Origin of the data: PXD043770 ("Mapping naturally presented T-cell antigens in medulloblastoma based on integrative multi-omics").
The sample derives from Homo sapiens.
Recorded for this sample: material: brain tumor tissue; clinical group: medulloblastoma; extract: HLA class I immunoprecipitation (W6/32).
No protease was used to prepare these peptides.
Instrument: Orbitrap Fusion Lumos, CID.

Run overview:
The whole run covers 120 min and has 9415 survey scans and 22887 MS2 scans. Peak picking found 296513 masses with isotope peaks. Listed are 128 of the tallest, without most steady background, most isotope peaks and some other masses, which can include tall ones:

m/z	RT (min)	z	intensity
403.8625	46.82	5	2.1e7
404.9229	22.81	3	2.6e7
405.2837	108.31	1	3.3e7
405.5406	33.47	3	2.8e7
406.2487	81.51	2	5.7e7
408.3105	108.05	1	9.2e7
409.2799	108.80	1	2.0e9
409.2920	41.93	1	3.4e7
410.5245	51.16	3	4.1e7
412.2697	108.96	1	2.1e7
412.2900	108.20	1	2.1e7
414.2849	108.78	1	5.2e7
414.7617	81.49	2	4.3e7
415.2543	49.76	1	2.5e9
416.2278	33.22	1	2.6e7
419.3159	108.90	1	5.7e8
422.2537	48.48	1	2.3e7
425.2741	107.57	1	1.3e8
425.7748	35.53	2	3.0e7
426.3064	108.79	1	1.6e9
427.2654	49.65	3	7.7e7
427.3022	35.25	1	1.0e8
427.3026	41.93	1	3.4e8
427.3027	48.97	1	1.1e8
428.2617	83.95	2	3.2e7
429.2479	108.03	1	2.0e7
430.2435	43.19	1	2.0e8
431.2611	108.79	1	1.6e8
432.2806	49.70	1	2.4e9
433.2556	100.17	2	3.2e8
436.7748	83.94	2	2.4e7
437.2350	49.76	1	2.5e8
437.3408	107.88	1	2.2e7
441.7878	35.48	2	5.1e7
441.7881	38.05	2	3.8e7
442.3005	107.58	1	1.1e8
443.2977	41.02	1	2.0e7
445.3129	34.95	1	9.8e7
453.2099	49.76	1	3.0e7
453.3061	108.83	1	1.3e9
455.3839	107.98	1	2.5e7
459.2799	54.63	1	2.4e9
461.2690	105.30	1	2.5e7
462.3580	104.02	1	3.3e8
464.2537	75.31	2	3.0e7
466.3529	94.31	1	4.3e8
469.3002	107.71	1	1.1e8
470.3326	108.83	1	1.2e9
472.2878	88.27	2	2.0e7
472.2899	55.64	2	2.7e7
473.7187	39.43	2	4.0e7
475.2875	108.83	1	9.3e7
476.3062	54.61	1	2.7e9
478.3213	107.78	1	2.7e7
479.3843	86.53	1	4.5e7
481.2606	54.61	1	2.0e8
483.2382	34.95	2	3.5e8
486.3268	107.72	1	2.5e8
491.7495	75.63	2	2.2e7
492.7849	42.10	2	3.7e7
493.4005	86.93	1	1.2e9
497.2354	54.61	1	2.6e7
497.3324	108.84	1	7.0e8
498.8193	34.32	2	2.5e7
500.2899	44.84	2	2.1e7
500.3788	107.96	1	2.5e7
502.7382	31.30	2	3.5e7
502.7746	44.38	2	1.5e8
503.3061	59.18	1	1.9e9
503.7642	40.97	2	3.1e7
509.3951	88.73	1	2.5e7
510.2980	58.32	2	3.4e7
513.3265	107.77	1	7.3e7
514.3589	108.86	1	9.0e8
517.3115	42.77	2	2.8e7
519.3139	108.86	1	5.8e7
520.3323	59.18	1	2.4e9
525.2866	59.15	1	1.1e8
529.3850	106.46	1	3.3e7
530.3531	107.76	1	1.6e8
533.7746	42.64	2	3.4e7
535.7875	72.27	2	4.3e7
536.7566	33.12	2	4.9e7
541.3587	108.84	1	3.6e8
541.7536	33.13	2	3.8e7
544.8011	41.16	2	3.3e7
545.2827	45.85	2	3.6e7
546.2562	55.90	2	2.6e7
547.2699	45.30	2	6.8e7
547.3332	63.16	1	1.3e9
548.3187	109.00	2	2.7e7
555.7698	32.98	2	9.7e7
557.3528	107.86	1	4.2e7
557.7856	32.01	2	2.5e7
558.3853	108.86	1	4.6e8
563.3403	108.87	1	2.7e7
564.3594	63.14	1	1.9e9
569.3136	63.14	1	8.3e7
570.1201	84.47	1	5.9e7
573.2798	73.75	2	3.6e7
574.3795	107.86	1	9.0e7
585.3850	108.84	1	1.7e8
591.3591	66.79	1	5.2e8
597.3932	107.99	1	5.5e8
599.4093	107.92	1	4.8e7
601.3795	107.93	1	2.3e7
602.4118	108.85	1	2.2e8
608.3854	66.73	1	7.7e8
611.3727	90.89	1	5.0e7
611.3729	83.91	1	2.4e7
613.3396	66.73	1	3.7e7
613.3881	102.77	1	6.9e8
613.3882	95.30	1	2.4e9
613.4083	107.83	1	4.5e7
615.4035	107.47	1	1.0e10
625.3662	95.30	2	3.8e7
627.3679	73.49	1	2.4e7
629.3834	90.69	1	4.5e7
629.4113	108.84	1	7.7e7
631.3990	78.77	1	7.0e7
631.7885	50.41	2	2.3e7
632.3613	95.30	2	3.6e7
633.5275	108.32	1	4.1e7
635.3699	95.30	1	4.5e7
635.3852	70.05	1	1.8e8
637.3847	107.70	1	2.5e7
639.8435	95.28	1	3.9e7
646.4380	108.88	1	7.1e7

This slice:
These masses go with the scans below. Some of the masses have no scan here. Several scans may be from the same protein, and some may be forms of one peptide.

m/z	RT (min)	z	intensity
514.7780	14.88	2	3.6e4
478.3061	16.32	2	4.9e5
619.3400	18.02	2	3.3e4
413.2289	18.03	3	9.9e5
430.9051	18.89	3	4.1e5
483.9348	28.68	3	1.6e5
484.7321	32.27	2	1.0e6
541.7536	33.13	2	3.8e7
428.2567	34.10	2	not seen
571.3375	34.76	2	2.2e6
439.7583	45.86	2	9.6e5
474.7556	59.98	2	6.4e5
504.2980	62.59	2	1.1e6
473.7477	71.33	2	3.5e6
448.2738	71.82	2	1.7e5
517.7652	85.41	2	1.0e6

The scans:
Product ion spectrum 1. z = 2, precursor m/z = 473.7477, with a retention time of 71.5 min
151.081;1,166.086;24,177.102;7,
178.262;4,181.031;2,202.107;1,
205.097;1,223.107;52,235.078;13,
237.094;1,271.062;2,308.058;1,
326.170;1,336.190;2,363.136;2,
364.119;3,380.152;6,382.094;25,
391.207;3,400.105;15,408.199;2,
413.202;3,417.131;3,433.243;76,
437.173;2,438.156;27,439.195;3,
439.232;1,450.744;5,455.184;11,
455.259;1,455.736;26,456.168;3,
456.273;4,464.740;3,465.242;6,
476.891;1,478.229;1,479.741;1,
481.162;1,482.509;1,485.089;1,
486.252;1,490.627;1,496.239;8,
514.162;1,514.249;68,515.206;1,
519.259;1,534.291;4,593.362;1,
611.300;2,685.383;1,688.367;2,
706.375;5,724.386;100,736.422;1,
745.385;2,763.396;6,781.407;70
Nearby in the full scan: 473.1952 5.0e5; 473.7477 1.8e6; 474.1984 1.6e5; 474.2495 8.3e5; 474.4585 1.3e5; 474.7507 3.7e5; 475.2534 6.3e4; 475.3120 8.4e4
Candidate peptides:
  LPDSTPLGF: 0.98
Explained peaks:
* 166.086 = y1
* 223.107 = y2
* 336.190 = y3
* 433.243 = y4
* 534.291 = y5
* 326.170 = b3
* 413.202 = b4
* 514.249 = b5
* 611.300 = b6
* 724.386 = b7
* 781.407 = b8
* 205.097 = y2-H2O
* 496.239 = b5-H2O
* 706.375 = b7-H2O
* 763.396 = b8-H2O
* 486.252 = a5
* 464.740 = p-H2O^2

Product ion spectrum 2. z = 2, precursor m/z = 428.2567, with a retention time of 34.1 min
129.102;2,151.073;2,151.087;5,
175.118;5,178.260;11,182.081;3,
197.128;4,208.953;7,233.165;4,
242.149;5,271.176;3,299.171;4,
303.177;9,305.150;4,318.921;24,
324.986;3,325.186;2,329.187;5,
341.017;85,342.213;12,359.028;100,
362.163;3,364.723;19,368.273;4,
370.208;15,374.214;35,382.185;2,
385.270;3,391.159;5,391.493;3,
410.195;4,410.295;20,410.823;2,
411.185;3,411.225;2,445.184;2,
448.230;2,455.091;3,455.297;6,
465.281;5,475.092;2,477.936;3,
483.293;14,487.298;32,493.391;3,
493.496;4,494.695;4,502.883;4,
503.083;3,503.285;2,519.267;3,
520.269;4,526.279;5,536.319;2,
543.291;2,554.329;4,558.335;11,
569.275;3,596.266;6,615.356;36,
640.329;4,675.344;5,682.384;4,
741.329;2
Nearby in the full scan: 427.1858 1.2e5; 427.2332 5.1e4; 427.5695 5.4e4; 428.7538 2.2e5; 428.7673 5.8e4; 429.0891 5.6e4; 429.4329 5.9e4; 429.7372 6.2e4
Candidate peptides:
  TPVAIAAGR: 0.80
Explained peaks:
* 175.118 = y1
* 303.177 = y3
* 374.214 = y4
* 487.298 = y5
* 558.335 = y6

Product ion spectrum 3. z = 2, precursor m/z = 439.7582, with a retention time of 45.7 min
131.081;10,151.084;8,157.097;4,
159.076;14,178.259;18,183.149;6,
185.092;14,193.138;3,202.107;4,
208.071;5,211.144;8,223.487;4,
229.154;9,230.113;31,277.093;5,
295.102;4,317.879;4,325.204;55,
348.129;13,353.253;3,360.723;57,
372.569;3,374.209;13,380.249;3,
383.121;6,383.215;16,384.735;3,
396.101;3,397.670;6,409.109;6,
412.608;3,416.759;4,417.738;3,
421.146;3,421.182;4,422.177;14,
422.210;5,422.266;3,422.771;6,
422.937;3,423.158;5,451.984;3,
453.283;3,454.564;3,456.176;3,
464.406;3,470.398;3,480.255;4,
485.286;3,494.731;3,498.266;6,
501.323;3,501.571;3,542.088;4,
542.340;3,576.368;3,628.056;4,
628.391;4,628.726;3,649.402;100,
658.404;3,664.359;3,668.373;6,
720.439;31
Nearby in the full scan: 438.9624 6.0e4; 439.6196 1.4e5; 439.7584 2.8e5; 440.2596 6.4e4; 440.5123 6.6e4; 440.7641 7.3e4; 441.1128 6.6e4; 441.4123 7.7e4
Candidate peptides:
  SAAPVAHLL: 0.99
Explained peaks:
* 453.283 = y4
* 649.402 = y6
* 325.204 = y6^2
* 720.439 = y7
* 360.723 = y7^2
* 159.076 = b2
* 230.113 = b3
* 374.209 = b8^2
* 131.081 = a2

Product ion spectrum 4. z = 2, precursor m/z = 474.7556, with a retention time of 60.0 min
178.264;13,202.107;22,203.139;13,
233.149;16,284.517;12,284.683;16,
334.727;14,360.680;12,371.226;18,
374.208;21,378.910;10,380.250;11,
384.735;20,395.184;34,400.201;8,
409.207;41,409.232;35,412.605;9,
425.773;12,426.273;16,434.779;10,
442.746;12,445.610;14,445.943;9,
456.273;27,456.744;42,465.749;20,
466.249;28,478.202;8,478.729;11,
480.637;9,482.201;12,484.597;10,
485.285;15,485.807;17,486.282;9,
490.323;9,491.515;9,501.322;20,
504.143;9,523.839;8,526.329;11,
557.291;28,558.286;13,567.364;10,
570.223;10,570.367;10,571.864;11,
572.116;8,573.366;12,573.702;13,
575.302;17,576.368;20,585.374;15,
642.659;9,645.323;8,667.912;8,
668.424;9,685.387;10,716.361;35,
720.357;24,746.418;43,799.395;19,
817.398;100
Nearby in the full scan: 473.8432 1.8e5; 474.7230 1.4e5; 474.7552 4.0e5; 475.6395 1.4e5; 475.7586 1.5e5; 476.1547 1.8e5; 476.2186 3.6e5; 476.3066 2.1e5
Candidate peptides:
  LPYPSSATL: 0.98
Explained peaks:
* 233.149 = y2
* 575.302 = y6
* 374.208 = b3
* 558.286 = b5
* 645.323 = b6
* 716.361 = b7
* 817.398 = b8
* 557.291 = y6-H2O
* 720.357 = y7-H2O
* 799.395 = b8-H2O
* 465.749 = p-H2O^2

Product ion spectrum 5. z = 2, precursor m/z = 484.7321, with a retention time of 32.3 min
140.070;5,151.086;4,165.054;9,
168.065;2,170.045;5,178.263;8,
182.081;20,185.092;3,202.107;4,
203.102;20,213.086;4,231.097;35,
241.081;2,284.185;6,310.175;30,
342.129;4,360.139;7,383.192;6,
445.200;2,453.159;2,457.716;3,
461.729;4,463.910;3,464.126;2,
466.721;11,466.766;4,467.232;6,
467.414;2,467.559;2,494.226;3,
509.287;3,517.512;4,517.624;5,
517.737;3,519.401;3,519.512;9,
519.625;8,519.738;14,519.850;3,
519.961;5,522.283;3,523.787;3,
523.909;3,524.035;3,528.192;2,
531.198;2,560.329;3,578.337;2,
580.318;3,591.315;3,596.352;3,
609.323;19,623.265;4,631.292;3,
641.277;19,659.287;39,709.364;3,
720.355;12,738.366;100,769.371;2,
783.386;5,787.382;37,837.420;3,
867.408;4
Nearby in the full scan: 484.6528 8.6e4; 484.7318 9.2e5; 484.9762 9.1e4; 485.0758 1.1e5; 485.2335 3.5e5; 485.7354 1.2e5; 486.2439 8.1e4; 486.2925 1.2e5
Candidate peptides:
  TEEEGLKY: 0.99
Explained peaks:
* 182.081 = y1
* 310.175 = y2
* 609.323 = y5
* 738.366 = y6
* 867.408 = y7
* 231.097 = b2
* 360.139 = b3
* 659.287 = b6
* 787.382 = b7
* 591.315 = y5-H2O
* 720.355 = y6-H2O
* 213.086 = b2-H2O
* 342.129 = b3-H2O
* 528.192 = b5-H2O
* 641.277 = b6-H2O
* 769.371 = b7-H2O
* 203.102 = a2
* 631.292 = a6

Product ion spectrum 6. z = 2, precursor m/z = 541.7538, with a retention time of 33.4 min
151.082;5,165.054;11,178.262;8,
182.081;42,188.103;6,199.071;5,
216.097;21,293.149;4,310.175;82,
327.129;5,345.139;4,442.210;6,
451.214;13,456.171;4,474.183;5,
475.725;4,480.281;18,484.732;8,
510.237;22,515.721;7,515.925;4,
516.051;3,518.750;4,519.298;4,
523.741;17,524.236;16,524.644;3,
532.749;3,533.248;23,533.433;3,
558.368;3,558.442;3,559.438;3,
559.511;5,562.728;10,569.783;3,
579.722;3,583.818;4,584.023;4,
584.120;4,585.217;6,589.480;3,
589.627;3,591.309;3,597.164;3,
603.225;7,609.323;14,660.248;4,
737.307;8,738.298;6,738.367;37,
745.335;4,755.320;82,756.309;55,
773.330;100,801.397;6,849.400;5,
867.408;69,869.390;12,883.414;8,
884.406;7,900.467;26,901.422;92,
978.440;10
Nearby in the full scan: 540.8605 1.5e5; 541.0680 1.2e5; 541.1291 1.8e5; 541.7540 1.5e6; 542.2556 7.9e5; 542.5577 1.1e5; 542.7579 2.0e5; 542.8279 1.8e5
Relative to scan 5, the neutral mass is about 114.04 Da heavier. The peaks in common include scan 5's y1, y2, y5, y6 and y7. Moved by the same mass: scan 5's b2 to 345.139 (b3 here), b3 to 474.183 (b4 here), b6 to 773.330 (b7 here), b7 to 901.422 (b8 here).
Candidate peptides:
  NTEEEGLKY: 0.99
Explained peaks:
* 182.081 = y1
* 310.175 = y2
* 480.281 = y4
* 609.323 = y5
* 738.367 = y6
* 867.408 = y7
* 484.732 = y8^2
* 216.097 = b2
* 345.139 = b3
* 474.183 = b4
* 603.225 = b5
* 660.248 = b6
* 773.330 = b7
* 901.422 = b8
* 451.214 = b8^2
* 293.149 = y2-NH3
* 591.309 = y5-H2O
* 849.400 = y7-H2O
* 475.725 = y8-H2O^2
* 199.071 = b2-NH3
* 327.129 = b3-H2O
* 456.171 = b4-H2O
* 585.217 = b5-H2O
* 755.320 = b7-H2O
* 756.309 = b7-NH3
* 883.414 = b8-H2O
* 884.406 = b8-NH3
* 442.210 = b8-H2O^2
* 188.103 = a2
* 745.335 = a7
* 532.749 = p-H2O^2

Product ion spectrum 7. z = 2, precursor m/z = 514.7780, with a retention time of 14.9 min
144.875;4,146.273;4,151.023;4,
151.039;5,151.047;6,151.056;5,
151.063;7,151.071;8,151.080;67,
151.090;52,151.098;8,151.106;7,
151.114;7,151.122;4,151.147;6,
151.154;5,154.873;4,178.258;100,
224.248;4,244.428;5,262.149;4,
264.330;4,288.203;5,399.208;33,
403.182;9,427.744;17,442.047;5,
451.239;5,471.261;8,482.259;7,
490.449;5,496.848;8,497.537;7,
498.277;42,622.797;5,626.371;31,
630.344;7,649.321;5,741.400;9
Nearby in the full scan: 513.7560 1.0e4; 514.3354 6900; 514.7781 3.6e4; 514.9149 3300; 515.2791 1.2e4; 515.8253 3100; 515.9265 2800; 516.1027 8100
Candidate peptides:
  SSLDKVHSR: 0.99
Explained peaks:
* 262.149 = y2
* 399.208 = y3
* 498.277 = y4
* 626.371 = y5
* 741.400 = y6
* 427.744 = y7^2
* 471.261 = y8^2
* 403.182 = b4
* 630.344 = b6

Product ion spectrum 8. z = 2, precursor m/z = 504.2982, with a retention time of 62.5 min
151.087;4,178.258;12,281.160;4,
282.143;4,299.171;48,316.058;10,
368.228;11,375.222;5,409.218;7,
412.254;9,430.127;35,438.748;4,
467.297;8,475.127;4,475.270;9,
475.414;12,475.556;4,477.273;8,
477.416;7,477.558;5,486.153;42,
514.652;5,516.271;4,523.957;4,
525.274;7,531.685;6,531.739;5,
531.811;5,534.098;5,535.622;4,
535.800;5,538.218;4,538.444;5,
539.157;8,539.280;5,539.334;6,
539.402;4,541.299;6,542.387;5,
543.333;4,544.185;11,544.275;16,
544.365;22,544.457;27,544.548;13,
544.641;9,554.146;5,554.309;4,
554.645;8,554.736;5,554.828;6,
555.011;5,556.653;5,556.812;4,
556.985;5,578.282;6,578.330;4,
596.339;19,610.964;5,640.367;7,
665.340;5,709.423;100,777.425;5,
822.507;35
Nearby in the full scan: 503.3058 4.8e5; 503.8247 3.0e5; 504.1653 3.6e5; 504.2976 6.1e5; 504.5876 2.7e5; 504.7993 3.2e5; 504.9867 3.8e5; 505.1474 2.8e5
Candidate peptides:
  NAILEVHVL: 0.99
Explained peaks:
* 368.228 = y3
* 467.297 = y4
* 596.339 = y5
* 709.423 = y6
* 822.507 = y7
* 299.171 = b3
* 412.254 = b4
* 541.299 = b5
* 640.367 = b6
* 777.425 = b7
* 438.748 = b8^2
* 578.330 = y5-H2O
* 281.160 = b3-H2O
* 282.143 = b3-NH3

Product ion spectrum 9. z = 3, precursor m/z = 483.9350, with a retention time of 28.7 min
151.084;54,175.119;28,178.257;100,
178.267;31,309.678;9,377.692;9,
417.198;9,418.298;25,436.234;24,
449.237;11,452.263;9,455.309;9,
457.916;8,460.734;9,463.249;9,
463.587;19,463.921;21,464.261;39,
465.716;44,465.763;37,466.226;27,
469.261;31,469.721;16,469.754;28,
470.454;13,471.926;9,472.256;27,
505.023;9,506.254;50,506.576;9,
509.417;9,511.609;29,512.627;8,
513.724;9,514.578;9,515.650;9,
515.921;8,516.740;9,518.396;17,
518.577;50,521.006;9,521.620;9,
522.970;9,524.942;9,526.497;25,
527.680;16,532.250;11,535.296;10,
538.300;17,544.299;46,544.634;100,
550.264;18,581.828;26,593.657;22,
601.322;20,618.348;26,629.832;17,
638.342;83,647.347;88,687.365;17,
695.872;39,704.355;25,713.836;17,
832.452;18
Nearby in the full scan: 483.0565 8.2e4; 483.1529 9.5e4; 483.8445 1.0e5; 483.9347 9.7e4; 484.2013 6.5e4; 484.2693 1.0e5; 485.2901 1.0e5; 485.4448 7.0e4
Candidate peptides:
  RMFAPTKTWRR: 0.99
Explained peaks:
* 175.119 = y1
* 618.348 = y4
* 309.678 = y4^2
* 581.828 = y9^2
* 647.347 = y10^2
* 506.254 = b4
* 704.355 = b6
* 832.452 = b7
* 638.342 = b10^2
* 601.322 = y4-NH3
* 464.261 = y7-NH3^2
* 629.832 = b10-NH3^2

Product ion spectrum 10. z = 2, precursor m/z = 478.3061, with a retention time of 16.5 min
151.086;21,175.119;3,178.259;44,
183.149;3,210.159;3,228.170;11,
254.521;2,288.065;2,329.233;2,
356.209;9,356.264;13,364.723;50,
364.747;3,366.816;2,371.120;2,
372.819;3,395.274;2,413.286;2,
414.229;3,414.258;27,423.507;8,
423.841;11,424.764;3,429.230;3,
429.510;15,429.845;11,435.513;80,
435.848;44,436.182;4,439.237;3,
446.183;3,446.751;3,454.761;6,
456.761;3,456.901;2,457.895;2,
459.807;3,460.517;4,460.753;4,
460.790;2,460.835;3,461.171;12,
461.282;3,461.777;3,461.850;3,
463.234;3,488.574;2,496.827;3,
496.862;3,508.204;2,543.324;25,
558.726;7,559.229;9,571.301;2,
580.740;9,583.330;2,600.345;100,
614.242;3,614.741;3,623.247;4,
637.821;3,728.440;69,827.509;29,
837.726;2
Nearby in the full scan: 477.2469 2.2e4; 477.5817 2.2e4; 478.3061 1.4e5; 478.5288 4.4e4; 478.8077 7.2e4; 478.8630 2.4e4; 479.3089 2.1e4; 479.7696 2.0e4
Candidate peptides:
  KVKGPALSR: 0.99
Explained peaks:
* 175.119 = y1
* 543.324 = y5
* 600.345 = y6
* 728.440 = y7
* 364.723 = y7^2
* 827.509 = y8
* 414.258 = y8^2
* 228.170 = b2
* 356.264 = b3
* 413.286 = b4
* 356.209 = y7-NH3^2
* 210.159 = b2-H2O
* 395.274 = b4-H2O

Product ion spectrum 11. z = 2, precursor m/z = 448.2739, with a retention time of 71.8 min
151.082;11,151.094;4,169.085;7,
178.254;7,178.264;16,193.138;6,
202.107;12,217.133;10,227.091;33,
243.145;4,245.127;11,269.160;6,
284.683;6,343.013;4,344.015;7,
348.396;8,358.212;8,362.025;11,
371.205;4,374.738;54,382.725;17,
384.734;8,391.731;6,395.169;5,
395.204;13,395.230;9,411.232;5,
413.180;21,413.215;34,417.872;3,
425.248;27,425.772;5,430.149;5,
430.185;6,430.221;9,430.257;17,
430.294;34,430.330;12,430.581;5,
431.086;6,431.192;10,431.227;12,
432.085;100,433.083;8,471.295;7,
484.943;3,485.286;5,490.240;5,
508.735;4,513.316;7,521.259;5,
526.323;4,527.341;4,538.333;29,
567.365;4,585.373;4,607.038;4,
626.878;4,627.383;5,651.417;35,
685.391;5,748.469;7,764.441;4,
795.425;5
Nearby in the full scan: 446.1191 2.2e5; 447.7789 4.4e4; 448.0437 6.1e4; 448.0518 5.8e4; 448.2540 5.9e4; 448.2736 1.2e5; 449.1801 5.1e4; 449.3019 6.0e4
Candidate peptides:
  FPILGVHL: 0.99
Explained peaks:
* 269.160 = y2
* 425.248 = y4
* 538.333 = y5
* 651.417 = y6
* 748.469 = y7
* 374.738 = y7^2
* 245.127 = b2
* 358.212 = b3
* 471.295 = b4
* 627.383 = b6
* 764.441 = b7
* 382.725 = b7^2
* 217.133 = a2

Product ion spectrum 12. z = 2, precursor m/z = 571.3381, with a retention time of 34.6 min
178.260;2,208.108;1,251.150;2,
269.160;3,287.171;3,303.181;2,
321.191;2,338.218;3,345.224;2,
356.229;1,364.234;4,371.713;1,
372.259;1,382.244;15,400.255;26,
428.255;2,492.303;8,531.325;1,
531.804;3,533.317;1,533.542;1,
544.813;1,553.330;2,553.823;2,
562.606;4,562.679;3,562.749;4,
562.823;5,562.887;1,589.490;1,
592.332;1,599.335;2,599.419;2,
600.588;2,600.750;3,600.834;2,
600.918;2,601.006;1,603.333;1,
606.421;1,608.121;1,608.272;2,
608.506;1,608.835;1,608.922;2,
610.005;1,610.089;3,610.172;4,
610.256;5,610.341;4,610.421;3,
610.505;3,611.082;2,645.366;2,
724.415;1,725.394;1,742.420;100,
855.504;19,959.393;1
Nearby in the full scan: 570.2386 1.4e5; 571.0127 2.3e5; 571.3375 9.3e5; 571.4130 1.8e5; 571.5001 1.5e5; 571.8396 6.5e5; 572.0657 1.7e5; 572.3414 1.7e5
Candidate peptides:
  GTKLPNSVLGR: 0.99
Explained peaks:
* 345.224 = y3
* 531.325 = y5
* 645.366 = y6
* 742.420 = y7
* 371.713 = y7^2
* 855.504 = y8
* 428.255 = y8^2
* 492.303 = y9^2
* 287.171 = b3
* 400.255 = b4
* 724.415 = y7-H2O
* 725.394 = y7-NH3
* 269.160 = b3-H2O
* 382.244 = b4-H2O
* 372.259 = a4
* 562.823 = p-NH3^2

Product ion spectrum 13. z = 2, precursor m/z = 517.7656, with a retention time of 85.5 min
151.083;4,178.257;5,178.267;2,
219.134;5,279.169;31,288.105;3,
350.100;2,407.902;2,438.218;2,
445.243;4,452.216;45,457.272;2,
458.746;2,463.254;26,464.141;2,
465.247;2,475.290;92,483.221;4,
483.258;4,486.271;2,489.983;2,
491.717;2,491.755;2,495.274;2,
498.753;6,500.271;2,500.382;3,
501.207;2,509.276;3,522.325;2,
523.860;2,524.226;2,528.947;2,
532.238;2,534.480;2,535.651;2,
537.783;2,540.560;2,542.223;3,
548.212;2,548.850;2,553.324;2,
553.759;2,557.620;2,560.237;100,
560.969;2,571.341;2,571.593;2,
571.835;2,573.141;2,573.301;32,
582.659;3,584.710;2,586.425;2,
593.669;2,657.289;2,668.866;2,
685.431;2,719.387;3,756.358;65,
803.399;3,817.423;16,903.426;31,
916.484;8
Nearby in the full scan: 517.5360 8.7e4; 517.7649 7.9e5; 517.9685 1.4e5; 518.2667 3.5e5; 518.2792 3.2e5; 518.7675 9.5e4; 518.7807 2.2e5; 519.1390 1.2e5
Candidate peptides:
  SM(ox)DPLPVFL: 0.99
Explained peaks:
* 279.169 = y2
* 475.290 = y4
* 685.431 = y6
* 350.100 = b3
* 560.237 = b5
* 657.289 = b6
* 756.358 = b7
* 903.426 = b8
* 542.223 = b5-H2O

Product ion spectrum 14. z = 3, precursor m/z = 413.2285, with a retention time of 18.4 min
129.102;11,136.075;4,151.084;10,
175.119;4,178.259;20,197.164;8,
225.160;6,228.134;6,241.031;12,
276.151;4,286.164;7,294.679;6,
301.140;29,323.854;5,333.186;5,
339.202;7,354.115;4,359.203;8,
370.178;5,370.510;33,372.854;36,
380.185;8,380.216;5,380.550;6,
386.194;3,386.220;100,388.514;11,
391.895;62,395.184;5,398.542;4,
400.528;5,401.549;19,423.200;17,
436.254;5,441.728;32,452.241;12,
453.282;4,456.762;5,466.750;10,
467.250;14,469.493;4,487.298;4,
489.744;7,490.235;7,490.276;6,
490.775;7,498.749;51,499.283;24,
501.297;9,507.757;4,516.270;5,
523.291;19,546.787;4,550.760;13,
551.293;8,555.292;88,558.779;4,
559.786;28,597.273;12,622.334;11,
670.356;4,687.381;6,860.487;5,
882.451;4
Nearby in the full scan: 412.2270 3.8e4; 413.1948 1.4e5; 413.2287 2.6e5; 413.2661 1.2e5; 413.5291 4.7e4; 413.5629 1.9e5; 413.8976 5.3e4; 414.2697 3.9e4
Candidate peptides:
  KLNPYAKTM(ox)R: 0.99
Explained peaks:
* 175.119 = y1
* 423.200 = y3
* 551.293 = y4
* 276.151 = y4^2
* 622.334 = y5
* 882.451 = y7
* 441.728 = y7^2
* 498.749 = y8^2
* 555.292 = y9^2
* 453.282 = b4
* 687.381 = b6
* 359.203 = y3-CH4SO
* 487.298 = y4-CH4SO
* 466.750 = y8-CH4SO^2
* 489.744 = y8-H2O^2
* 490.235 = y8-NH3^2
* 523.291 = y9-CH4SO^2
* 225.160 = b2-NH3
* 339.202 = b3-NH3
* 436.254 = b4-NH3
* 670.356 = b6-NH3
* 391.895 = p-CH4SO^3
* 136.075 = imm Y

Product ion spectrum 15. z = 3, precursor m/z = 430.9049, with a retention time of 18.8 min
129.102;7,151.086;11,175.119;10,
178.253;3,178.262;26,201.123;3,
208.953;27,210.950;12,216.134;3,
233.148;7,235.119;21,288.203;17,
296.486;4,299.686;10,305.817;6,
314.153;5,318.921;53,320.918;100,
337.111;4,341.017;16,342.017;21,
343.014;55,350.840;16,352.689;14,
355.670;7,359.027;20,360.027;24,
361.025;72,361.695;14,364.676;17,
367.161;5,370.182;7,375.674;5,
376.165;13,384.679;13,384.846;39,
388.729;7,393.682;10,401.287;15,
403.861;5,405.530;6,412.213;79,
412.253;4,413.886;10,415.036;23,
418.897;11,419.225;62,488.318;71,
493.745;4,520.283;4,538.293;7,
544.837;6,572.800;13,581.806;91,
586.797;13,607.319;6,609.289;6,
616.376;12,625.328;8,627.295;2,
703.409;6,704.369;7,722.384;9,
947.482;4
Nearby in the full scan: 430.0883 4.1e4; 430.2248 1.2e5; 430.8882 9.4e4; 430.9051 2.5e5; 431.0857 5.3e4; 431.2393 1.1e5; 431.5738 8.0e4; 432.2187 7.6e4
Candidate peptides:
  KSKDESQSLLR: 0.99
Explained peaks:
* 175.119 = y1
* 288.203 = y2
* 401.287 = y3
* 488.318 = y4
* 616.376 = y5
* 703.409 = y6
* 947.482 = y8
* 538.293 = y9^2
* 581.806 = y10^2
* 216.134 = b2
* 299.686 = y5-H2O^2
* 572.800 = y10-H2O^2
* 393.682 = b7-NH3^2
* 493.745 = b9-NH3^2

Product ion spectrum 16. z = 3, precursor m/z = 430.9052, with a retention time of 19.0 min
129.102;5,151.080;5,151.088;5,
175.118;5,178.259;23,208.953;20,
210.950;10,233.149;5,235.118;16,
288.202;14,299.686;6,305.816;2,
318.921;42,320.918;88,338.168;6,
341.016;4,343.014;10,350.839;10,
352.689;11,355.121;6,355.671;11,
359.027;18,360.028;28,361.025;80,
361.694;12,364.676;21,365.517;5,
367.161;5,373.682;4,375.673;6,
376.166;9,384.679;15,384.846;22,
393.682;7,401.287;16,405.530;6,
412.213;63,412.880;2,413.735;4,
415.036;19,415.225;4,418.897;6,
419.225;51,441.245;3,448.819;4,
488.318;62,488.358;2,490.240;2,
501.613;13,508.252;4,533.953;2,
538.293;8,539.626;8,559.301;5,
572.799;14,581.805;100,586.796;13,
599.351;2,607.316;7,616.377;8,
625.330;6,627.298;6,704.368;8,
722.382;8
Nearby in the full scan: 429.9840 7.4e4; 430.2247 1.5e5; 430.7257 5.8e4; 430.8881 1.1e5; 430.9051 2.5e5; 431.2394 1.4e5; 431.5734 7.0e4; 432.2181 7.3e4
Same precursor as scan 15 and at about the same time. Recurring here: scan 15's y1, y2, y3, y4, y5, y9^2 and y10^2.
Candidate peptides:
  KSKDESQSLLR: 0.99
Explained peaks:
* 175.118 = y1
* 288.202 = y2
* 401.287 = y3
* 488.318 = y4
* 616.377 = y5
* 538.293 = y9^2
* 581.805 = y10^2
* 338.168 = b6^2
* 599.351 = y5-NH3
* 299.686 = y5-H2O^2
* 572.799 = y10-H2O^2
* 441.245 = b4-H2O
* 393.682 = b7-NH3^2

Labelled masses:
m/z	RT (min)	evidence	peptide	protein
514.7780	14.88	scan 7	SSLDKVHSR	MTCL2
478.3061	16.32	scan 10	KVKGPALSR	IFI16
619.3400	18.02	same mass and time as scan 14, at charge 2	KLNPYAKTM(ox)R	RPL4
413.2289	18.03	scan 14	KLNPYAKTM(ox)R	RPL4
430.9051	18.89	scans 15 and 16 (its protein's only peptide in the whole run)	KSKDESQSLLR	TRPS1 (rests on one peptide)
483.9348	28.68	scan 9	RMFAPTKTWRR	RPL4
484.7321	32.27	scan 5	TEEEGLKY	BCLAF1
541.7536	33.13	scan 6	NTEEEGLKY	BCLAF1
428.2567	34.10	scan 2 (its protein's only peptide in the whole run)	TPVAIAAGR (uncertain)	GSR, if the peptide is right (rests on one peptide)
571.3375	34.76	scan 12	GTKLPNSVLGR	EHD2
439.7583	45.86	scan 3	SAAPVAHLL	HIPK3
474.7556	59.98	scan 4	LPYPSSATL	HIPK3
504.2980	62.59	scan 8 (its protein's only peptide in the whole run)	NAILEVHVL	ENG (rests on one peptide)
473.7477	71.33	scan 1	LPDSTPLGF	NES
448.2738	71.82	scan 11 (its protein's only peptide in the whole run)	FPILGVHL	RASGRP2 (rests on one peptide)
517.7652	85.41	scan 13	SM(ox)DPLPVFL	POGZ

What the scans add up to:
- Scans 3 and 4: 2 peptides of Homeodomain-interacting protein kinase 3 (HIPK3, Q9H422). These scans cover residues 1119-1127 and 1129-1137 of its 1215 residues.
- Scans 5 and 6: 2 peptides of Bcl-2-associated transcription factor 1 (BCLAF1, Q9NYF8). These scans cover residues 430-438 of its 920 residues.
- Scans 9 and 14: 2 peptides of Large ribosomal subunit protein uL4 (RPL4, P36578). These scans cover residues 100-110 and 327-336 of its 427 residues.